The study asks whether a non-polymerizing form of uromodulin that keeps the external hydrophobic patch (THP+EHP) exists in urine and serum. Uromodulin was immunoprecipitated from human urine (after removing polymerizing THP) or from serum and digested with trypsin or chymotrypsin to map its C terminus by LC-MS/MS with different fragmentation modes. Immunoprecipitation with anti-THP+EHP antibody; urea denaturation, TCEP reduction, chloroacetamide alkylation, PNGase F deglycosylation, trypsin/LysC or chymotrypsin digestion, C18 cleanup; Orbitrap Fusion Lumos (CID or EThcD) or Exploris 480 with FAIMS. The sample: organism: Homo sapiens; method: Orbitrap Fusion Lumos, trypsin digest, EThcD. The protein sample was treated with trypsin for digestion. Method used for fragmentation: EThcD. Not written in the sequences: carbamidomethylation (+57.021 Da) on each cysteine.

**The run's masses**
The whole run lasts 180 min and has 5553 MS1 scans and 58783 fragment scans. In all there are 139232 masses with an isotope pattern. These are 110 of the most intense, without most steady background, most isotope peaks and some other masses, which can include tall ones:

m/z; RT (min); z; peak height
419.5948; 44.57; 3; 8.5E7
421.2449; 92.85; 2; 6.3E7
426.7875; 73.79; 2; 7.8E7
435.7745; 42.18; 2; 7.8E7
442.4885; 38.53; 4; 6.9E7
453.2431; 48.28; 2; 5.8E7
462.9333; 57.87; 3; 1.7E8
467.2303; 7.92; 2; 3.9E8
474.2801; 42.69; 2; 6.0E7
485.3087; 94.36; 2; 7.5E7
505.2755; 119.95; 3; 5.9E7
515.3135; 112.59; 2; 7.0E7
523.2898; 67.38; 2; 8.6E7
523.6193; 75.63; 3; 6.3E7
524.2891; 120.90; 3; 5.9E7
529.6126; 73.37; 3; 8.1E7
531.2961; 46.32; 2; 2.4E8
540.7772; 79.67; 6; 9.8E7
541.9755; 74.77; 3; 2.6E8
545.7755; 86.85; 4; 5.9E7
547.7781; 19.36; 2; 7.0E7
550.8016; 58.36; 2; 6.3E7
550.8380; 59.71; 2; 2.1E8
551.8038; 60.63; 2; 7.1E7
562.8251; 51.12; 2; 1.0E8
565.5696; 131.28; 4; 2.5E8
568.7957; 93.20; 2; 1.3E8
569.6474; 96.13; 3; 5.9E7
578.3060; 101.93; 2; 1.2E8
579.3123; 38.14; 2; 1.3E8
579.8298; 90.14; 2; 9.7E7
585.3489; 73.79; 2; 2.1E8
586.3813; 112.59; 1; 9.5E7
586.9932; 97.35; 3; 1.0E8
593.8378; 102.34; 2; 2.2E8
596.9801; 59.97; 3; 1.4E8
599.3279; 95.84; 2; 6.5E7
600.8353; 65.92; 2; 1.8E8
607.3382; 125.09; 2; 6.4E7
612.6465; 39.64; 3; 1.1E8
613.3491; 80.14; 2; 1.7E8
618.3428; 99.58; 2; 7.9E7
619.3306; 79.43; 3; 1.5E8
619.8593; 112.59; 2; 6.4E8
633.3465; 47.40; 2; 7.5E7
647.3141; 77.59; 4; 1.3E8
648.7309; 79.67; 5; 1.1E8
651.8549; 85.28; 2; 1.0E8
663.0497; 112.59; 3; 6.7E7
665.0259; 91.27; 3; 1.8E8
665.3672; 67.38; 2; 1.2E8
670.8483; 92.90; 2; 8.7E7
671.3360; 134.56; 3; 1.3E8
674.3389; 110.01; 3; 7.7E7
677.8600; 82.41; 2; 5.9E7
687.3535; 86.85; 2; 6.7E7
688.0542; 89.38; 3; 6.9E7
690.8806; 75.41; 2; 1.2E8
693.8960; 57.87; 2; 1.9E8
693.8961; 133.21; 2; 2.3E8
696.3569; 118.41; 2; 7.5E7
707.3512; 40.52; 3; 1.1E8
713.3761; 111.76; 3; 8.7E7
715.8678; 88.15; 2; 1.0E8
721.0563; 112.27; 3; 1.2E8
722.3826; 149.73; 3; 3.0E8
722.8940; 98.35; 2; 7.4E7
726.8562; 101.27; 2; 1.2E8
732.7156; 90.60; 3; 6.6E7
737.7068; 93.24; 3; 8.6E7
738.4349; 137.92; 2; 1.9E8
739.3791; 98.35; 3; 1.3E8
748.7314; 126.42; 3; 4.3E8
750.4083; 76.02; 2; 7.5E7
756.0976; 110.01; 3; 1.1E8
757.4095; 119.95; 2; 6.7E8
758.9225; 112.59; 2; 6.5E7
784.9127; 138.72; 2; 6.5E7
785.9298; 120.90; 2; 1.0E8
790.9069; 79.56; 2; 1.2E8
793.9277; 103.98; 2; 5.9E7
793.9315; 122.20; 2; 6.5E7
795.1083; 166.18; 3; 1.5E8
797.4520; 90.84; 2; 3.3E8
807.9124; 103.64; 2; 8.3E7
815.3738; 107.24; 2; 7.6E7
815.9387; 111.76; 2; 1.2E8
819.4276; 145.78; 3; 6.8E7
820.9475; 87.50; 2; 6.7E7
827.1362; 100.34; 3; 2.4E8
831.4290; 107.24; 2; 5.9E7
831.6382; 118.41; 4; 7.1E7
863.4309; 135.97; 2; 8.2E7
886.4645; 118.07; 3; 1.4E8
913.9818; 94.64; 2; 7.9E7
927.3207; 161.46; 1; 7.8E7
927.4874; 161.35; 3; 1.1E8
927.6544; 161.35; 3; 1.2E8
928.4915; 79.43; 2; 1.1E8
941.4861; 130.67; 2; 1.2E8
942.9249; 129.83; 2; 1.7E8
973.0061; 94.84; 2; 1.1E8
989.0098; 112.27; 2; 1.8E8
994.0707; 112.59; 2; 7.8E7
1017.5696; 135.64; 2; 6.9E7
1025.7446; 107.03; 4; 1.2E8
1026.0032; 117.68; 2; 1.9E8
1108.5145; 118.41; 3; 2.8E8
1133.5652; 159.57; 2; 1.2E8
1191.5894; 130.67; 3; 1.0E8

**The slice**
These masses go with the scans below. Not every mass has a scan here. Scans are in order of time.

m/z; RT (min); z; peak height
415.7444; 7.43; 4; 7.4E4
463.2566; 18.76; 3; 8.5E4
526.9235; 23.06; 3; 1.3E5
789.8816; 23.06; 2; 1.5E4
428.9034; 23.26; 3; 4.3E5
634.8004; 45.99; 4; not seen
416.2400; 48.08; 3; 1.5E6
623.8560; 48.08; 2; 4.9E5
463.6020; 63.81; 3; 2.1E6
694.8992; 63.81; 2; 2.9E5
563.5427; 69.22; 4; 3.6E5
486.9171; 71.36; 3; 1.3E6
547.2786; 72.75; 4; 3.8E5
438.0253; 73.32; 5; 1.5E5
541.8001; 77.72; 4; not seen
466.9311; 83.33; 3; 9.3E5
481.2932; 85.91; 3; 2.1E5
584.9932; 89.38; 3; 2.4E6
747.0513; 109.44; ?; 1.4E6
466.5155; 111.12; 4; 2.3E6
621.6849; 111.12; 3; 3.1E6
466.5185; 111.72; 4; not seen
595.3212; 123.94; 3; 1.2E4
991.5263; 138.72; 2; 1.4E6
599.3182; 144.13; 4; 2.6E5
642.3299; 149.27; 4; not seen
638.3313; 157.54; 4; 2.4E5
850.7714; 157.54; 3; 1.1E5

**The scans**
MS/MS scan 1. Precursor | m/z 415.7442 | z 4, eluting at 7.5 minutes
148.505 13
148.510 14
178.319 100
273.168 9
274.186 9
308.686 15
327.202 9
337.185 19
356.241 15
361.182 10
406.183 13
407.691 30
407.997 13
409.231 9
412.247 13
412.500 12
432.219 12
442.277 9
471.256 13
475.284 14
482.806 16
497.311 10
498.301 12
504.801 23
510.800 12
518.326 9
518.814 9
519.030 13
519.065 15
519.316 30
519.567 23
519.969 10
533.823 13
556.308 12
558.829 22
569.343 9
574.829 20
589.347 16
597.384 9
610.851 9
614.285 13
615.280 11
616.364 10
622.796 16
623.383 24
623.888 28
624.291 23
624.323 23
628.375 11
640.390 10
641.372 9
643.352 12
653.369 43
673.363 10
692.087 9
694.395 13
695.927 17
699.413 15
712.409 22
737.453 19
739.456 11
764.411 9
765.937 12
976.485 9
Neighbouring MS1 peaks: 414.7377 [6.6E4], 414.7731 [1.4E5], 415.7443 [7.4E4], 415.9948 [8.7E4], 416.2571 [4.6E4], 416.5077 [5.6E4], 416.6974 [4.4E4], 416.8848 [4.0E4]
Possible peptides:
1. KQAPAQAKPAAPEKPK | 0.99
Peak assignments: c2 274.186, PAAP internal 337.185, z3 356.241, b8 2+ 412.247, c4 442.277, z9 2+ 475.284, c10 2+ 504.801, z10 2+ 510.800, y10 2+ 518.814, z11 2+ 574.829, c6 641.372, z6 653.369, z14 2+ 694.395, c7 712.409, c15 2+ 765.937

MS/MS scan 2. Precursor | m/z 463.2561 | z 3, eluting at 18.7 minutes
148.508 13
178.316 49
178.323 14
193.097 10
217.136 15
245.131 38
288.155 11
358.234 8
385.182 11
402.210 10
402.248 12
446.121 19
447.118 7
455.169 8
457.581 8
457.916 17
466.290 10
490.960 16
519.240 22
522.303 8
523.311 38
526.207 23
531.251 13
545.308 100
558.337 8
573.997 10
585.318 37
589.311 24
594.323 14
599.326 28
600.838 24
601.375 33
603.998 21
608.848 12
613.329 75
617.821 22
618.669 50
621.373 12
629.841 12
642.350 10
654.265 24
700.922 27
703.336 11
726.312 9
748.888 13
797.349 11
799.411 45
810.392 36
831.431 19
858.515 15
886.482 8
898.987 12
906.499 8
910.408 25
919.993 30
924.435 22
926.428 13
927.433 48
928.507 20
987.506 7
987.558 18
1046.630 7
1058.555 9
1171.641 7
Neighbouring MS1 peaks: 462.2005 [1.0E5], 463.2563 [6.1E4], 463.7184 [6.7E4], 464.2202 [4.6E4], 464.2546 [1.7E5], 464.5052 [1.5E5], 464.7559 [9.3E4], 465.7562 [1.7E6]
Possible peptides:
1. NGNVEATKVGALSK | 0.90
Peak assignments: b4 385.182, c4 402.210, z4 402.248, precursor-NH3 3+ 457.581, c5 531.251, z6 558.337, z12 2+ 600.838, y12 2+ 608.848, c13 2+ 629.841, c7 703.336, c8 831.431, z9 858.515, z10 987.558, c11 1058.555, c12 1171.641

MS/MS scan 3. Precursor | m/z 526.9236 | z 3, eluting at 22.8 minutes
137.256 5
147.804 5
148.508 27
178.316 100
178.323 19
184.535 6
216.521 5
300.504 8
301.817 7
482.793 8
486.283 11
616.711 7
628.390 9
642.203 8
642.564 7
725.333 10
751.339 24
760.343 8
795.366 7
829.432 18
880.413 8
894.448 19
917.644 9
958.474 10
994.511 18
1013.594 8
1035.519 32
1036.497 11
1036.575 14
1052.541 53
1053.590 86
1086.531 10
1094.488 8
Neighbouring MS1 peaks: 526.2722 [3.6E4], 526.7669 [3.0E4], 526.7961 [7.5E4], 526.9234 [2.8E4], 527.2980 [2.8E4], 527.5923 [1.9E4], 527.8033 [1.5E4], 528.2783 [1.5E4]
Possible peptides:
1. LFAHTQNEQEYAK | 0.90
Peak assignments: c4 486.283, z6 751.339, c7 829.432, c8 958.474, c9 1086.531, z9 1094.488

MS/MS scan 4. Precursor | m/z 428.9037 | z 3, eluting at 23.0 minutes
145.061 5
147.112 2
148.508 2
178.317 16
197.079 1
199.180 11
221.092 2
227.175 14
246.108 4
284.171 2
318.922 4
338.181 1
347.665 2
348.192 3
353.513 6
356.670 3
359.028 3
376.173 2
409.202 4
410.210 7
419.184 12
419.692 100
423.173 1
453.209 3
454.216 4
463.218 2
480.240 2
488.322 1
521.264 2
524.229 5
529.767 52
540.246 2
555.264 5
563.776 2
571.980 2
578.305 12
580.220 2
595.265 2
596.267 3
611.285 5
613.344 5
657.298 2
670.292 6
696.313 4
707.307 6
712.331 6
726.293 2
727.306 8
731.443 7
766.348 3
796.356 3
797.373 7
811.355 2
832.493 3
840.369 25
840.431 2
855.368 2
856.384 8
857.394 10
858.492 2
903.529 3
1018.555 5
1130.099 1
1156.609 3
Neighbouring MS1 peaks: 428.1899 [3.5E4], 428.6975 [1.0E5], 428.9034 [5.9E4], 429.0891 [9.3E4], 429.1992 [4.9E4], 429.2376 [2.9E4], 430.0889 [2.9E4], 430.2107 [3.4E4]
Possible peptides:
1. LIPFKDTADHK | 0.99
Peak assignments: y1 147.112, a2 199.180, b2 227.175, y2 284.171, y9 3+ 353.513, y4-NH3 453.209, z4 454.216, c4 488.322, y9 2+ 529.767, z5 555.264, c10 2+ 578.305, z6 670.292, c6 731.443, y7-NH3 797.373, c7 832.493, c8 903.529, c9 1018.555
Another precursor seems to contribute: SGTADFMK, 2+, precursor 428.70. Ions: b2 145.061, b3 246.108, y4 540.246, y5 611.285, y6 712.331

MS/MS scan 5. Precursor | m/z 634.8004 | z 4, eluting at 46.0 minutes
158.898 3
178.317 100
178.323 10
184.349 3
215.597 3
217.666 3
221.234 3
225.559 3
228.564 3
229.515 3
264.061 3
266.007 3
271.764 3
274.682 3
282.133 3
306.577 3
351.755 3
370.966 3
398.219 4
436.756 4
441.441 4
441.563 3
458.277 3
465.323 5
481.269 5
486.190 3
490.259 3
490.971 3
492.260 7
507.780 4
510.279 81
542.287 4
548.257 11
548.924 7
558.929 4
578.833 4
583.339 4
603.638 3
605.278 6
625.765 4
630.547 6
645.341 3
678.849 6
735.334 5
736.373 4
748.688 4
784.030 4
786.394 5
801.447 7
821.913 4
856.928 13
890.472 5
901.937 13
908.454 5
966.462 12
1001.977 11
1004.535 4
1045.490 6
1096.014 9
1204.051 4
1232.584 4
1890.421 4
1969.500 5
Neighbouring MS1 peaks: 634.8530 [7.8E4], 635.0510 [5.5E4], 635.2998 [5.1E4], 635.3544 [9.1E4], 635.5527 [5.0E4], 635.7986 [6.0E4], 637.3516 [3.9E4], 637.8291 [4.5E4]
Possible peptides:
1. SVCKDQCATNWPPLKAESTDTK | 0.98
Peak assignments: c4 492.260, precursor-NH3 4+ 630.547, z12 2+ 678.849, y20 3+ 784.030, z14 2+ 786.394, z15 2+ 821.913, c15 2+ 901.937, c17 2+ 1001.977, c18 2+ 1045.490, c19 2+ 1096.014, c21 2+ 1204.051

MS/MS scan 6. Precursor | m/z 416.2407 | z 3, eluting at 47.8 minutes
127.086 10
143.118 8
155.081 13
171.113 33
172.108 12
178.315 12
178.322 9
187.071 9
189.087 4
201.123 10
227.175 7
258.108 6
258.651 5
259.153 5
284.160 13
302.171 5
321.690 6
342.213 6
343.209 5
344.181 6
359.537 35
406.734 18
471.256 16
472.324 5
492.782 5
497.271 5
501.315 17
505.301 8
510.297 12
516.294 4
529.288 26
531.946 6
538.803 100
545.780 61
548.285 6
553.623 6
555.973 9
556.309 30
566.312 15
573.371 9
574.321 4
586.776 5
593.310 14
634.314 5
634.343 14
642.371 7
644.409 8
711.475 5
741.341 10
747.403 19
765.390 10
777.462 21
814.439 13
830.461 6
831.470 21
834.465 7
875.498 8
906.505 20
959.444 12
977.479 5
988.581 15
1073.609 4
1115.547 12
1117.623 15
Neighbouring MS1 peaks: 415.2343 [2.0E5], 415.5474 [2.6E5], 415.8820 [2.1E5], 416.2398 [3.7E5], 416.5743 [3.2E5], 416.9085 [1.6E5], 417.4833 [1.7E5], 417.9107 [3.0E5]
Possible peptides:
1. VAPGEYLKIEK | 0.99
Peak assignments: a2 143.118, b2 171.113, c4 342.213, y9 3+ 359.537, c5 471.256, z4 501.315, y9 2+ 538.803, z10 2+ 566.312, y10 2+ 574.321, c6 634.314, c7 747.403, z6 777.462, c8 875.498, z7 906.505, c9 988.581, c10 1117.623

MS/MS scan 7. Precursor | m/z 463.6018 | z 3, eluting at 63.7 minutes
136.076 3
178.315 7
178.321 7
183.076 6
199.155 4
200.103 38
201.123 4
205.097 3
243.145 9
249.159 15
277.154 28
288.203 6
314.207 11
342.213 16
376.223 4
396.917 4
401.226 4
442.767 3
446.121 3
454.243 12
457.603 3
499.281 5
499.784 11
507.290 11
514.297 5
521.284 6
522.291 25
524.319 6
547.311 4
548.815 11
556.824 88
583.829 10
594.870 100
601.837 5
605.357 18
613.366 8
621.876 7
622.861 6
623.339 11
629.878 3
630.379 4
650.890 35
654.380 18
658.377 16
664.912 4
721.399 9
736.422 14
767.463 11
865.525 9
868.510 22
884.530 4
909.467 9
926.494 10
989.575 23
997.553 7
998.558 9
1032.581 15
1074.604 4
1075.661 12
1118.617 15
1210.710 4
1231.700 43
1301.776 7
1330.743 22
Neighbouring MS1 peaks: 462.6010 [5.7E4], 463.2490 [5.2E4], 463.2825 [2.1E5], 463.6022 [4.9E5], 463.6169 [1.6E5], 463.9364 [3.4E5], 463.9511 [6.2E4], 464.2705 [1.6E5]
Possible peptides:
1. YLVETIRPEIR | 0.99
Peak assignments: Imm-Y 136.076, a2 249.159, b2 277.154, y2 288.203, b3 376.223, z3 401.226, y7 2+ 442.767, z8 2+ 499.281, y8 2+ 507.290, y4 514.297, c4-H 521.284, c4 522.291, z9 2+ 548.815, y9 2+ 556.824, z10 2+ 605.357, y10 2+ 613.366, c5 623.339, z5 654.380, c6 736.422, z6 767.463, z7 868.510, y7 884.530, c8 989.575, z8 997.553, z8+H 998.558, c9 1118.617, z10+H 1210.710, c10 1231.700

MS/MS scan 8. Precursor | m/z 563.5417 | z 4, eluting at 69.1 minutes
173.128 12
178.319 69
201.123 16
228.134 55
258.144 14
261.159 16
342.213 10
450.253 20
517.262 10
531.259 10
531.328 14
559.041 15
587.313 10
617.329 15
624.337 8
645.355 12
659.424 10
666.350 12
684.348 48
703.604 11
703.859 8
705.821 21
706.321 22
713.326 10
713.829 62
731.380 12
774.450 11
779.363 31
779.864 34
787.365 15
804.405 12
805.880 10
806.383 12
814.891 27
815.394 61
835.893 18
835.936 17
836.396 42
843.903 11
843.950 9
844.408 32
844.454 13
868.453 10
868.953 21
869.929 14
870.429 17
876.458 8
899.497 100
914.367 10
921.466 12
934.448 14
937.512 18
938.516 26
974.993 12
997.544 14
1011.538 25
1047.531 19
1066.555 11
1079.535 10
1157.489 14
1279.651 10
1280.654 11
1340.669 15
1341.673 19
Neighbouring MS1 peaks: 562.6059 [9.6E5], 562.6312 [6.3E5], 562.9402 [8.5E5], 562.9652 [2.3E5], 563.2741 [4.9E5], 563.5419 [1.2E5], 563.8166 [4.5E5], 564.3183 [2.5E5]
Possible peptides:
1. SISDPKFETGTVDTDKELLR | 0.99
Peak assignments: a2 173.128, b2 201.123, c5 517.262, precursor-H2O 4+ 559.041, z10 2+ 587.313, c6 645.355, z12 2+ 666.350, y18 3+ 684.348, z14 2+ 804.405, c15 2+ 805.880, c15 2+ M+1 806.383, z15 2+ 868.453, z15 2+ M+1 868.953, c16 2+ 869.929, c16 2+ M+1 870.429, y15 2+ 876.458, c8 921.466, c17 2+ 934.448, c19 2+ 1047.531, c10 1079.535, c12 1279.651, c12 M+1 1280.654

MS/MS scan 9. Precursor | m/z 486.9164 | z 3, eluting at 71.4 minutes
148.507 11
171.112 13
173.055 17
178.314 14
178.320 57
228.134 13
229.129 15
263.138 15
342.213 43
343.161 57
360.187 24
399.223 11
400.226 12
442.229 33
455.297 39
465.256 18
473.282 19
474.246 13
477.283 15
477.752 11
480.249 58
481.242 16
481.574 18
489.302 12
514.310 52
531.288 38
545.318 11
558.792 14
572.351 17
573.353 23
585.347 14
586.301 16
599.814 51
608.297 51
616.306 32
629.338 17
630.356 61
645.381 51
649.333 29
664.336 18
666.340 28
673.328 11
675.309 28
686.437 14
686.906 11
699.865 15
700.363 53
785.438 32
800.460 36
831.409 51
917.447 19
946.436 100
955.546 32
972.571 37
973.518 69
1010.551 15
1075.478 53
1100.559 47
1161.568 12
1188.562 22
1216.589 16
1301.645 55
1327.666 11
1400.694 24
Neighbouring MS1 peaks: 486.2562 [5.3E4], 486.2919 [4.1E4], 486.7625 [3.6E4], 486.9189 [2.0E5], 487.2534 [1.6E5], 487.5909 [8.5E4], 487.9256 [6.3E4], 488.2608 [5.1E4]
Possible peptides:
1. LNDEWRDELLR | 0.99
Peak assignments: b2 228.134, b3 343.161, c3 360.187, precursor-NH3 3+ 481.242, precursor-NH3 3+ M+1 481.574, z4 514.310, y8 2+ 558.792, z9 2+ 608.297, y9 2+ 616.306, z5 629.338, y10 2+ 673.328, c5 675.309, z6 785.438, c6 831.409, c7 946.436, c8 1075.478, z8 1100.559, c9 1188.562, z9+H 1216.589, c10 1301.645

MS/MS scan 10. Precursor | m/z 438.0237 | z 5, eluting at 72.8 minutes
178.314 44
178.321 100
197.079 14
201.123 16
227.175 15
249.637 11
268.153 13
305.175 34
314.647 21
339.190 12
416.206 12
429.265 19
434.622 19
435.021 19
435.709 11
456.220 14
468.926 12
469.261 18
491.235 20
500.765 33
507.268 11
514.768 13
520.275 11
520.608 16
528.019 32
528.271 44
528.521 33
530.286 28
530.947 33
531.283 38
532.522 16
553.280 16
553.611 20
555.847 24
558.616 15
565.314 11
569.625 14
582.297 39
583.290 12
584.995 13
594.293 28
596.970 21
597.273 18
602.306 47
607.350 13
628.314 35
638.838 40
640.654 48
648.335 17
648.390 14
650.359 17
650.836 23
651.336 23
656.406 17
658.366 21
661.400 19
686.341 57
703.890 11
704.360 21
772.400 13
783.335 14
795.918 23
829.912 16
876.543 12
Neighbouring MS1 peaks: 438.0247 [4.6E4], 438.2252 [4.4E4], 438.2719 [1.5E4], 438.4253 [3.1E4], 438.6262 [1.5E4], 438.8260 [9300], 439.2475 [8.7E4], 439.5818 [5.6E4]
Possible peptides:
1. MRQPDIEIYLKDADVDHK | 0.99
Peak assignments: y4 2+ 249.637, z2 268.153, c2 305.175, b5 2+ 314.647, b3 416.206, precursor-NH3 5+ 434.622, b7 2+ 435.709, z8 2+ 456.220, c11 3+ 468.926, c11 3+ M+1 469.261, c8 2+ 500.765, c12 3+ 507.268, y13 3+ 520.275, y13 3+ M+1 520.608, c4 530.286, c13 3+ 530.947, c13 3+ M+1 531.283, z14 3+ 553.280, z14 3+ M+1 553.611, y14 3+ 558.616, c9 2+ 582.297, z10 2+ 594.293, z5 597.273, y10 2+ 602.306, z16 3+ 628.314, c10 2+ 638.838, c16 3+ 640.654, z11 2+ 650.836, z11 2+ M+1 651.336, c17 3+ 686.341, z7 783.335, c13 2+ 795.918

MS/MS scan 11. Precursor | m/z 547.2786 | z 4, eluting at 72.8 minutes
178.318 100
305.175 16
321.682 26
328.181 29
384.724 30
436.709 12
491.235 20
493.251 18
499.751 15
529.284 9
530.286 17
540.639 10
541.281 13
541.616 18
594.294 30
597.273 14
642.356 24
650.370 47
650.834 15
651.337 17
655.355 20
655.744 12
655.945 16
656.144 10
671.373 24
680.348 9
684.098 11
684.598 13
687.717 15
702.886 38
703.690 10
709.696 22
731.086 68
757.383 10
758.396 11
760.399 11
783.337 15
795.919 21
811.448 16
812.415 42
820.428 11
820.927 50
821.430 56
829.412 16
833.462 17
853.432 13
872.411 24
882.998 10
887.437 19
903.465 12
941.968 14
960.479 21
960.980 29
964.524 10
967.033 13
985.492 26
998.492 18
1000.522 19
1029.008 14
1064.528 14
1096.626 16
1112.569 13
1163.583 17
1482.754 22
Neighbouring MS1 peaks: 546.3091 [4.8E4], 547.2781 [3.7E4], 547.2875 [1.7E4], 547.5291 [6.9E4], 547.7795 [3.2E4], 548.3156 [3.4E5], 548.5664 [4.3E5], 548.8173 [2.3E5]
Same neutral mass as scan 10, at another charge and at about the same time. The peaks in common include that scan's c2, c4, c13 2+, z5, z7, z10 2+ and z11 2+.
Possible peptides:
1. MRQPDIEIYLKDADVDHK | 0.99
Peak assignments: c2 305.175, c4 530.286, z10 2+ 594.294, z5 597.273, z11 2+ 650.834, z11 2+ M+1 651.337, z17 3+ 680.348, c11 2+ 702.886, c6 758.396, c12 2+ 760.399, z7 783.337, c13 2+ 795.919, z14 2+ 829.412, c14 2+ 853.432, c7 887.437, z16 2+ 941.968, c16 2+ 960.479, c16 2+ M+1 960.980, c8 1000.522, c17 2+ 1029.008, c9 1163.583
Another precursor seems to contribute: HYQIIIDDPAEVAR, 3+, precursor 547.29. Ions: y6 642.356, b5 655.355, y7 757.383, y8 872.411, y9 985.492, b8 998.492

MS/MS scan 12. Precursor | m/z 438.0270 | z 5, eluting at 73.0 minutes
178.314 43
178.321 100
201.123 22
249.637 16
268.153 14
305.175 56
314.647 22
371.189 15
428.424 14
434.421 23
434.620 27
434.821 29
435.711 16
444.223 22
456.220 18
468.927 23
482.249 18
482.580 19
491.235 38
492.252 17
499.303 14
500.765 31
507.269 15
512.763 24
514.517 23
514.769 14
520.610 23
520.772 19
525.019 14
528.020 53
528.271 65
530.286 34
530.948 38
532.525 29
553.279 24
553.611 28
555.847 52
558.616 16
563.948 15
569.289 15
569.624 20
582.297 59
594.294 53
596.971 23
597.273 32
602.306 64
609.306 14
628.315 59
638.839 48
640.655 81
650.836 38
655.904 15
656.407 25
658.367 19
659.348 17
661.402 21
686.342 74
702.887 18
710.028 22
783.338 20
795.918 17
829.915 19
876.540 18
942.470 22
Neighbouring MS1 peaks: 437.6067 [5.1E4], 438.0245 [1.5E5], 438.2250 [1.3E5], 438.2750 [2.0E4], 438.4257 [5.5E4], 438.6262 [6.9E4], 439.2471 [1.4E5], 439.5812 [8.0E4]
Same neutral mass as scan 11, in a different charge state and at about the same time. Recurring here: that scan's c2, c4, c11 2+, c13 2+, z5, z7, z10 2+ and z11 2+.
Possible peptides:
1. MRQPDIEIYLKDADVDHK | 0.90
Peak assignments: y4 2+ 249.637, z2 268.153, c2 305.175, b5 2+ 314.647, b6 2+ 371.189, precursor-H2O 5+ 434.421, precursor-NH3 5+ 434.620, precursor-NH3 5+ M+1 434.821, b7 2+ 435.711, c7 2+ 444.223, z8 2+ 456.220, c11 3+ 468.927, z4 482.249, y12 3+ 482.580, b8 2+ 492.252, c8 2+ 500.765, c12 3+ 507.269, z9 2+ 512.763, y9 2+ 520.772, c4 530.286, c13 3+ 530.948, z14 3+ 553.279, z14 3+ M+1 553.611, y14 3+ 558.616, c14 3+ 569.289, c14 3+ M+1 569.624, c9 2+ 582.297, z10 2+ 594.294, z5 597.273, y10 2+ 602.306, z16 3+ 628.315, c10 2+ 638.839, c16 3+ 640.655, z11 2+ 650.836, c17 3+ 686.342, c11 2+ 702.887, z7 783.338, c13 2+ 795.918

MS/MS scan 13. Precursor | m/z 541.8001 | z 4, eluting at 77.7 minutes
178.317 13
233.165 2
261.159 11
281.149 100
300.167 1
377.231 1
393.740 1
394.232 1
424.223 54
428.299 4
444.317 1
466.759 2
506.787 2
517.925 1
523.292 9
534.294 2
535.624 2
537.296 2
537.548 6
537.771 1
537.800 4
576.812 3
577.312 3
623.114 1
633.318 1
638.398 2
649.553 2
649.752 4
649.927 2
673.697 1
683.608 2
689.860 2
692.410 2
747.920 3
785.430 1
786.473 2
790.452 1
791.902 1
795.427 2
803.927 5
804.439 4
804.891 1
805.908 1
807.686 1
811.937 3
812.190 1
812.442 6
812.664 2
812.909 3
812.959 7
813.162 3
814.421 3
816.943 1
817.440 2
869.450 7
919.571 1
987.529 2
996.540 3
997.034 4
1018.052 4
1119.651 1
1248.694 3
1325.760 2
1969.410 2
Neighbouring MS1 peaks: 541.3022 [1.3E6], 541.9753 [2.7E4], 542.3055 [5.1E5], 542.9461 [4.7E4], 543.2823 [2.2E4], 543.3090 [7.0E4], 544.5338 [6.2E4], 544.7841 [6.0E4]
Possible peptides:
1. RVPYSPHTTLPEGDGLALIK | 0.90
Peak assignments: y8 2+ 393.740, z4 428.299, y4 444.317, y10 2+ 506.787, precursor-H2O 4+ 537.296, precursor-NH3 4+ 537.548, precursor-NH3 4+ M+1 537.800, b10 2+ 576.812, b10 2+ M+1 577.312, b12 2+ 689.860, y8 786.473, c15 2+ 812.909, z16 2+ 816.943, z16 2+ M+1 817.440, c16 2+ 869.450, z10 996.540, c19 2+ 1018.052

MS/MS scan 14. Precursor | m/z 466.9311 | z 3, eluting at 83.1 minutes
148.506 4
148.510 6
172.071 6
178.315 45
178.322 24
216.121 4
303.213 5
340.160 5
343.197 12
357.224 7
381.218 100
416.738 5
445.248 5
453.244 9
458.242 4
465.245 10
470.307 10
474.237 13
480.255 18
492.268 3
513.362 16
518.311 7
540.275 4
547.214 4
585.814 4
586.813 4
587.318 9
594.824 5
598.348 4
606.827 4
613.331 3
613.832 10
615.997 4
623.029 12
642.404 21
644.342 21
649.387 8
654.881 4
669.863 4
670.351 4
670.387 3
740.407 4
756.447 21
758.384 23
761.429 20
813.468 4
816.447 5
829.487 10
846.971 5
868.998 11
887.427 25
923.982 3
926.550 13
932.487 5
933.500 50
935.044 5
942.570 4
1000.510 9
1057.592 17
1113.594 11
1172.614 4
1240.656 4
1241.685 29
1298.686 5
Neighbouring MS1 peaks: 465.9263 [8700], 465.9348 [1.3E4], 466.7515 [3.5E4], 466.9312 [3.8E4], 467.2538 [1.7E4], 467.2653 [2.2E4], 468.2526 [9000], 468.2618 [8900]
Possible peptides:
1. LPDMLGNELLKR | 0.99
Peak assignments: y2 303.213, c3 343.197, c4 474.237, z4 513.362, y10-H2O 2+ 585.814, z10 2+ 586.813, c5 587.318, y10 2+ 594.824, z5 642.404, c6 644.342, z6 756.447, c7 758.384, z7 813.468, y7 829.487, c8 887.427, z8 926.550, y8 942.570, c9 1000.510, z9 1057.592, c10 1113.594, z10 1172.614, c11 1241.685

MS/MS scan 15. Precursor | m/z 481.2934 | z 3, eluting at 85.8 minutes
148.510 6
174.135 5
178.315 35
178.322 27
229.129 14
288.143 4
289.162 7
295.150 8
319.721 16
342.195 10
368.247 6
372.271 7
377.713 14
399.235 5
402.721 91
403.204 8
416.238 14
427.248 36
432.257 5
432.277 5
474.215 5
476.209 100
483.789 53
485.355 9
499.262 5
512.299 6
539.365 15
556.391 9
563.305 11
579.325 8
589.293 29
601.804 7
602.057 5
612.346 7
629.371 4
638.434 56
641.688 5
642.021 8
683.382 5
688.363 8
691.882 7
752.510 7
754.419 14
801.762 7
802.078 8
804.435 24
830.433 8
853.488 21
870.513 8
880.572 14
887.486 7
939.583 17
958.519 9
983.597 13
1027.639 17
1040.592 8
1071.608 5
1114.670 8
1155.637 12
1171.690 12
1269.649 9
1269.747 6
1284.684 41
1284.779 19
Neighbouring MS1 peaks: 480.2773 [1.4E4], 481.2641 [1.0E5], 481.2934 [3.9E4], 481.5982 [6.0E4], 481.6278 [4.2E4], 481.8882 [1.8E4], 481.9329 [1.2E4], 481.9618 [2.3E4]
Possible peptides:
1. RVVLAVPQFSGLR | 0.99
Peak assignments: c1 174.135, b6 2+ 319.721, b7 2+ 368.247, c3 372.271, y7 2+ 402.721, z4 416.238, y4 432.257, b8 2+ 432.277, c4 485.355, b5 539.365, c5 556.391, z5 563.305, y5 579.325, b6 638.434, c7 752.510, y7 804.435, c8 880.572, z8 887.486, z9 958.519, c9 1027.639, z10 1071.608, c10 1114.670, c11 1171.690, z12 1269.747, c12 1284.779
Another precursor seems to contribute: RDNLIAAVLGDER, 3+, precursor 481.26. Ions: y4 476.209, b4 499.262, y5 589.293, b5 612.346, b6 683.382, y6 688.363, b7 754.419, y8 830.433, b8 853.488

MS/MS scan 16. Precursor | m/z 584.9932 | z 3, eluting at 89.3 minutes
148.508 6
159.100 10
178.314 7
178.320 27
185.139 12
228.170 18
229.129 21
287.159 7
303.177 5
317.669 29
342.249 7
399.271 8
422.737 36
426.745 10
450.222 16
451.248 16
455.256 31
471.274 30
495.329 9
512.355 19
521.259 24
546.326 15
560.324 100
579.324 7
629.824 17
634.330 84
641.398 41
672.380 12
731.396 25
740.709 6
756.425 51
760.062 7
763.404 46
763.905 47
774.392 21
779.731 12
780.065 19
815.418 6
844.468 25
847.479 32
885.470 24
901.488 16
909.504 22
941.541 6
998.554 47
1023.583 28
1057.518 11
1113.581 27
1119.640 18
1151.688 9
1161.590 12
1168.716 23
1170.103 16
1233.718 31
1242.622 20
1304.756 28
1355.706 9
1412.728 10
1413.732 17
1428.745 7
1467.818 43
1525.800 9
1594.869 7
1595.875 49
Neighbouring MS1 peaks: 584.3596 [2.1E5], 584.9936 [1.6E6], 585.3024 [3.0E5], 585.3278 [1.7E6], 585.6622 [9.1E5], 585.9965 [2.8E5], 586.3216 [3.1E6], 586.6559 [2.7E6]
Possible peptides:
1. KVPGIEDLGPLPAYQR | 0.99
Peak assignments: z1 159.100, b2 228.170, z2 287.159, y2 303.177, y5 2+ 317.669, c3 342.249, c4 399.271, y7 2+ 422.737, b8 2+ 426.745, z3 450.222, y8 2+ 451.248, b9 2+ 455.256, b5 495.329, c5 512.355, z4 521.259, b11 2+ 560.324, y11 2+ 629.824, y5 634.330, c6 641.398, z6 731.396, c7 756.425, y14 2+ 763.404, y14 2+ M+1 763.905, y7 844.468, z8 885.470, y8 901.488, b9 909.504, z9 998.554, c10 1023.583, z10 1113.581, b11 1119.640, c12 1233.718, z11 1242.622, c13 1304.756, z12 1355.706, z13 1412.728, z13+H 1413.732, y13 1428.745, c14 1467.818, y14 1525.800, c15-H 1594.869, c15 1595.875

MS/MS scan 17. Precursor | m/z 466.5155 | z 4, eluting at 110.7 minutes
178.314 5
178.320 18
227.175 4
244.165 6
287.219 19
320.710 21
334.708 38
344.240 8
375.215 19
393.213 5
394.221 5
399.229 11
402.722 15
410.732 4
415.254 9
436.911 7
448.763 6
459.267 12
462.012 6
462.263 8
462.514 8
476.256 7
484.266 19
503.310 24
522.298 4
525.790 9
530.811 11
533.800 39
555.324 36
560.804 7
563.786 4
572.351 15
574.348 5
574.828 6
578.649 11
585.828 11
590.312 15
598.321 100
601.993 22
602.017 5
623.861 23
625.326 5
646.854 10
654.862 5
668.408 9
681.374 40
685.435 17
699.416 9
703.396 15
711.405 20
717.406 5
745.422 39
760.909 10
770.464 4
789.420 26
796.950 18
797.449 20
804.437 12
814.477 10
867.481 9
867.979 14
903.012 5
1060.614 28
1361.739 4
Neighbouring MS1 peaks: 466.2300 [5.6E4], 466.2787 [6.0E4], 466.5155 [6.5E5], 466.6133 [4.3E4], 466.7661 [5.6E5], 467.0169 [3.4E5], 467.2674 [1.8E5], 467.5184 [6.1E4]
Possible peptides:
1. LRGDLLEVFSVDKFPK | 0.99
Peak assignments: LL internal 227.175, y2 244.165, c2 287.219, b6 2+ 334.708, c3 344.240, z3 375.215, b7 2+ 399.229, z7 2+ 402.722, y7 2+ 410.732, y11 3+ 436.911, b8 2+ 448.763, c4 459.267, precursor-H2O 4+ 462.012, precursor-H2O 4+ M+1 462.263, precursor-H2O 4+ M+2 462.514, z8 2+ 476.256, y8 2+ 484.266, z4 503.310, b9 2+ 522.298, z9 2+ 525.790, c9 2+ 530.811, y9 2+ 533.800, b5 555.324, c5 572.351, z10 2+ 590.312, y10 2+ 598.321, c11 2+ 623.861, z11 2+ 646.854, y11 2+ 654.862, b6 668.408, c12 2+ 681.374, c6 685.435, z12 2+ 703.396, y12 2+ 711.405, z6 717.406, c13 2+ 745.422, z13 2+ 760.909, z14 2+ 789.420, b7 797.449, z7 804.437, c7 814.477, c15 2+ 867.481, c15 2+ M+1 867.979, c9 1060.614, c12 1361.739

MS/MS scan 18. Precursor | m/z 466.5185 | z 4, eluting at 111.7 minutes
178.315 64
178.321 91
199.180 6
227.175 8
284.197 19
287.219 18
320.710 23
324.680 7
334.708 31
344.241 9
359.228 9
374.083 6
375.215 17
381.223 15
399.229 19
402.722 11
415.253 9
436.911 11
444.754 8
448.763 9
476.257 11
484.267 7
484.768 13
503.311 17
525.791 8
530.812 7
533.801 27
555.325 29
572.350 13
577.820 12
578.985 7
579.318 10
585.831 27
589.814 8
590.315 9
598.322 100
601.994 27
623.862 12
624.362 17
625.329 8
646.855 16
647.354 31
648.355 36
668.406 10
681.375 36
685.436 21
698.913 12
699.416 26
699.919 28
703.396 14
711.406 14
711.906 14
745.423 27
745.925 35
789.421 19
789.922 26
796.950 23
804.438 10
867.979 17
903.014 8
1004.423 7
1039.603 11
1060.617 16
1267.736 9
The same precursor as scan 17. The peaks in common include that scan's z7, z7 2+, z8 2+, z9 2+, z10 2+, z11 2+, z12 2+ and z14 2+.
Possible peptides:
1. LRGDLLEVFSVDKFPK | 0.90
Peak assignments: LL-CO internal 199.180, LL internal 227.175, c2 287.219, b6 2+ 334.708, c3 344.241, z3 375.215, b7 2+ 399.229, z7 2+ 402.722, y11 3+ 436.911, b8 2+ 448.763, z8 2+ 476.257, y8 2+ 484.267, z4 503.311, z9 2+ 525.791, c9 2+ 530.812, y9 2+ 533.801, b5 555.325, c5 572.350, y10-NH3 2+ 589.814, z10 2+ 590.315, y10 2+ 598.322, c11 2+ 623.862, c11 2+ M+1 624.362, z11 2+ 646.855, b6 668.406, c12 2+ 681.375, c6 685.436, z12 2+ 703.396, y12 2+ 711.406, y12 2+ M+1 711.906, c13 2+ 745.423, c13 2+ M+1 745.925, z14 2+ 789.421, z14 2+ M+1 789.922, z7 804.438, c9 1060.617

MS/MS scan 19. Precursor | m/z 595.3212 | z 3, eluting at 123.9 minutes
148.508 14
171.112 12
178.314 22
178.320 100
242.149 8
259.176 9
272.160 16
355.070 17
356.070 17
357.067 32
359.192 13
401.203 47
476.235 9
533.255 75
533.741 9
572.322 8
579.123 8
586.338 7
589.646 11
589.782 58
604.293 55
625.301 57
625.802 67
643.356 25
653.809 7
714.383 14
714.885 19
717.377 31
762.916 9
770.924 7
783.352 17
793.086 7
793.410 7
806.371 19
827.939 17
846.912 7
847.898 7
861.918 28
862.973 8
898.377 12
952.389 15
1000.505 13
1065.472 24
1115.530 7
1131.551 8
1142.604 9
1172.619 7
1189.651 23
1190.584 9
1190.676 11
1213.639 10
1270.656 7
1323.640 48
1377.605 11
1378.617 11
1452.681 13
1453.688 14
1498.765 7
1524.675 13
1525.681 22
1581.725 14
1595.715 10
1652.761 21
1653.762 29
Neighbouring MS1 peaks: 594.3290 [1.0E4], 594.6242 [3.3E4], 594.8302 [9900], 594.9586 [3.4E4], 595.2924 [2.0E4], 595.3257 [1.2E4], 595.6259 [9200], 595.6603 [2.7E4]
Possible peptides:
1. WGIPTADVVAWGLDRK | 0.90
Peak assignments: c5 572.322, precursor-NH3 3+ 589.646, c6 643.356, y13 2+ 714.383, y13 2+ M+1 714.885, z14 2+ 762.916, y14 2+ 770.924, c15 2+ 827.939, z10 1142.604, c11 1213.639, c12 1270.656, c14 1498.765
Another precursor seems to contribute: AVAFMMDDALLAGEEAK, 3+, precursor 594.62. Ions: b2 171.112, b3 242.149, y4 476.235, y5 533.255, y6 604.293, y7 717.377, b9 952.389, b10 1065.472, y11 1131.551

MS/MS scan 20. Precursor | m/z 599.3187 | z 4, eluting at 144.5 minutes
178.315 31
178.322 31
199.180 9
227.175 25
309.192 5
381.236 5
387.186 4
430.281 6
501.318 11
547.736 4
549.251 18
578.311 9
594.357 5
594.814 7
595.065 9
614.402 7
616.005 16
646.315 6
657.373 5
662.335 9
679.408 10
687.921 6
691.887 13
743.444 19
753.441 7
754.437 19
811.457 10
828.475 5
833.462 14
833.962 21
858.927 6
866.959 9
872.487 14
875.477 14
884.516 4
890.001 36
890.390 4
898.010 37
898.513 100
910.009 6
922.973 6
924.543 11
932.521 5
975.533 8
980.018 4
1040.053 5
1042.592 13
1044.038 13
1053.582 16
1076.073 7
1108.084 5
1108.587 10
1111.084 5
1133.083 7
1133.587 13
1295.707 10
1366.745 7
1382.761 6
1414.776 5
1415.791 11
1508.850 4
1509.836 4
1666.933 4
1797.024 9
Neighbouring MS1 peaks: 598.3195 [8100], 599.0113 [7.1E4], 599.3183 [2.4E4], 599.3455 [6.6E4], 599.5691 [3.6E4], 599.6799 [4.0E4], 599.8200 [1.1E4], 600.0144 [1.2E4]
Possible peptides:
1. YKELKDIIAILGMDELSEADK | 0.99
Peak assignments: c2 309.192, y7-H2O 2+ 387.186, y10 2+ 547.736, y5 549.251, b15 3+ 578.311, b10 2+ 594.357, precursor-H2O 4+ 594.814, precursor-NH3 4+ 595.065, b16 3+ 616.005, z6 646.315, y6 662.335, c5 679.408, c12 2+ 687.921, c13 2+ 753.441, z16 2+ 858.927, b15 2+ 866.959, b7-H2O 872.487, c15 2+ 875.477, z8 890.390, z17 2+ 922.973, c17 2+ 975.533, c18 2+ 1040.053, z19 2+ 1044.038, z20 2+ 1108.084, z20 2+ M+1 1108.587, c20 2+ 1133.083, c20 2+ M+1 1133.587

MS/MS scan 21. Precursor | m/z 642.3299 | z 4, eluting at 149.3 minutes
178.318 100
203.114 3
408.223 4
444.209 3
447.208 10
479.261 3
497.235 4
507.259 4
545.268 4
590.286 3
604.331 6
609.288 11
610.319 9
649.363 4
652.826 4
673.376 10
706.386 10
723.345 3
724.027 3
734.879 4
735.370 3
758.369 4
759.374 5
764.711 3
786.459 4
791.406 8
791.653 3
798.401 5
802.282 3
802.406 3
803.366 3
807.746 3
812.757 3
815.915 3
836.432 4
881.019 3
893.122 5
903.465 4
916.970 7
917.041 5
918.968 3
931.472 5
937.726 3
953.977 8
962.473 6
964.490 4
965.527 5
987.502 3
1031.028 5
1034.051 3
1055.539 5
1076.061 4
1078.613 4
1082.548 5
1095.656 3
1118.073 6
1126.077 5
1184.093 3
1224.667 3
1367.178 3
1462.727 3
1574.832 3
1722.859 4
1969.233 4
Possible peptides:
1. AM[+15.9949]LGTLDHGQVFDVLHALIEGDAK | 0.85
Peak assignments: c5 507.259, c7 735.370, c14 2+ 759.374, b8-CH4SO 791.406, b15-H2O 2+ 798.401, c15 2+ 815.915, z17 2+ 916.970, z19 2+ 1031.028, y21 2+ 1118.073, c21 2+ 1126.077

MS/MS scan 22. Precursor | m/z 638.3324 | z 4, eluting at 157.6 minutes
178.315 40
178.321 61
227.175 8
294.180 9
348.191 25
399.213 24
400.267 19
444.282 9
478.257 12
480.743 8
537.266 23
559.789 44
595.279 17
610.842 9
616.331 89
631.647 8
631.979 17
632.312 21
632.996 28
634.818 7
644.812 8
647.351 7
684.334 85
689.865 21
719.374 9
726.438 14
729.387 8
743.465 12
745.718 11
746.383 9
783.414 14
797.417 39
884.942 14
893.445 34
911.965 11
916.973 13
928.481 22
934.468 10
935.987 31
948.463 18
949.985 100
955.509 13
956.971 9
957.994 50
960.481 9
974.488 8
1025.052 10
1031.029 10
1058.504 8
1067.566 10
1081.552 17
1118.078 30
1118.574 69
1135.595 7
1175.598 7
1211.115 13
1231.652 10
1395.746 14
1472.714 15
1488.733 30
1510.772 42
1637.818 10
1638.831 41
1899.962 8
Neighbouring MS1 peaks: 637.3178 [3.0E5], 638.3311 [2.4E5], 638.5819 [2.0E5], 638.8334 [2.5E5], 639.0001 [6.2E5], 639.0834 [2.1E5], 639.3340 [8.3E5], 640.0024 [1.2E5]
Compared with scan 21, the neutral mass is about 15.99 Da lighter. Recurring here: scan 21's y21 2+, z17 2+ and z19 2+. Shifted by that mass: that scan's c7 to 719.374.
Possible peptides:
1. AMLGTLDHGQVFDVLHALIEGDAK | 0.90
Peak assignments: b7-H2O 684.334, c7 719.374, z7 729.387, y21 3+ 745.718, y22 3+ 783.414, c17 2+ 911.965, z17 2+ 916.973, z18 2+ 974.488, c19 2+ 1025.052, z19 2+ 1031.029, z20 2+ 1081.552, y21 2+ 1118.078, c22 2+ 1175.598, c23 2+ 1211.115
Another precursor seems to contribute: LLAESLVDGGYIFDQFK, 3+, precursor 639.00. Ions: b2 227.175, y2 294.180, y4 537.266, b7 726.438, y6 797.417, b10 955.509, y7 960.481, b11 1118.574, b12 1231.652, y13 1488.733

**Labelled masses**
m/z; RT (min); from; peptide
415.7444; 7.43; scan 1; KQAPAQAKPAAPEKPK
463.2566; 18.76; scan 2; NGNVEATKVGALSK
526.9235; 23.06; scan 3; LFAHTQNEQEYAK
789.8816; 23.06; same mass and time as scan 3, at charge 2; LFAHTQNEQEYAK
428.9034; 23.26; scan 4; LIPFKDTADHK
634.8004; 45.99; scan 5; SVCKDQCATNWPPLKAESTDTK
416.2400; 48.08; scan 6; VAPGEYLKIEK
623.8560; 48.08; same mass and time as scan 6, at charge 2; VAPGEYLKIEK
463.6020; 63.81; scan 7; YLVETIRPEIR
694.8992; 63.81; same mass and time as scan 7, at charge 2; YLVETIRPEIR
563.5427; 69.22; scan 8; SISDPKFETGTVDTDKELLR
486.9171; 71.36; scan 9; LNDEWRDELLR
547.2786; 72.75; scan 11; MRQPDIEIYLKDADVDHK
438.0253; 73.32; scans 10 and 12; MRQPDIEIYLKDADVDHK
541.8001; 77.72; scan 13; RVPYSPHTTLPEGDGLALIK
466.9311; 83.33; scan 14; LPDMLGNELLKR
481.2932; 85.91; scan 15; RVVLAVPQFSGLR
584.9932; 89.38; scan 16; KVPGIEDLGPLPAYQR
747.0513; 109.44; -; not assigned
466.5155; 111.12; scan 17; LRGDLLEVFSVDKFPK
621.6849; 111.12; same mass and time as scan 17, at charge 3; LRGDLLEVFSVDKFPK
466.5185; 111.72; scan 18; LRGDLLEVFSVDKFPK
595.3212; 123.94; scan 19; WGIPTADVVAWGLDRK
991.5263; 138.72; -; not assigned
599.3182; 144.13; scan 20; YKELKDIIAILGMDELSEADK
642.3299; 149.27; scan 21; AM[+15.9949]LGTLDHGQVFDVLHALIEGDAK
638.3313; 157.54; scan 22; AMLGTLDHGQVFDVLHALIEGDAK
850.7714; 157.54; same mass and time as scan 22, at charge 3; AMLGTLDHGQVFDVLHALIEGDAK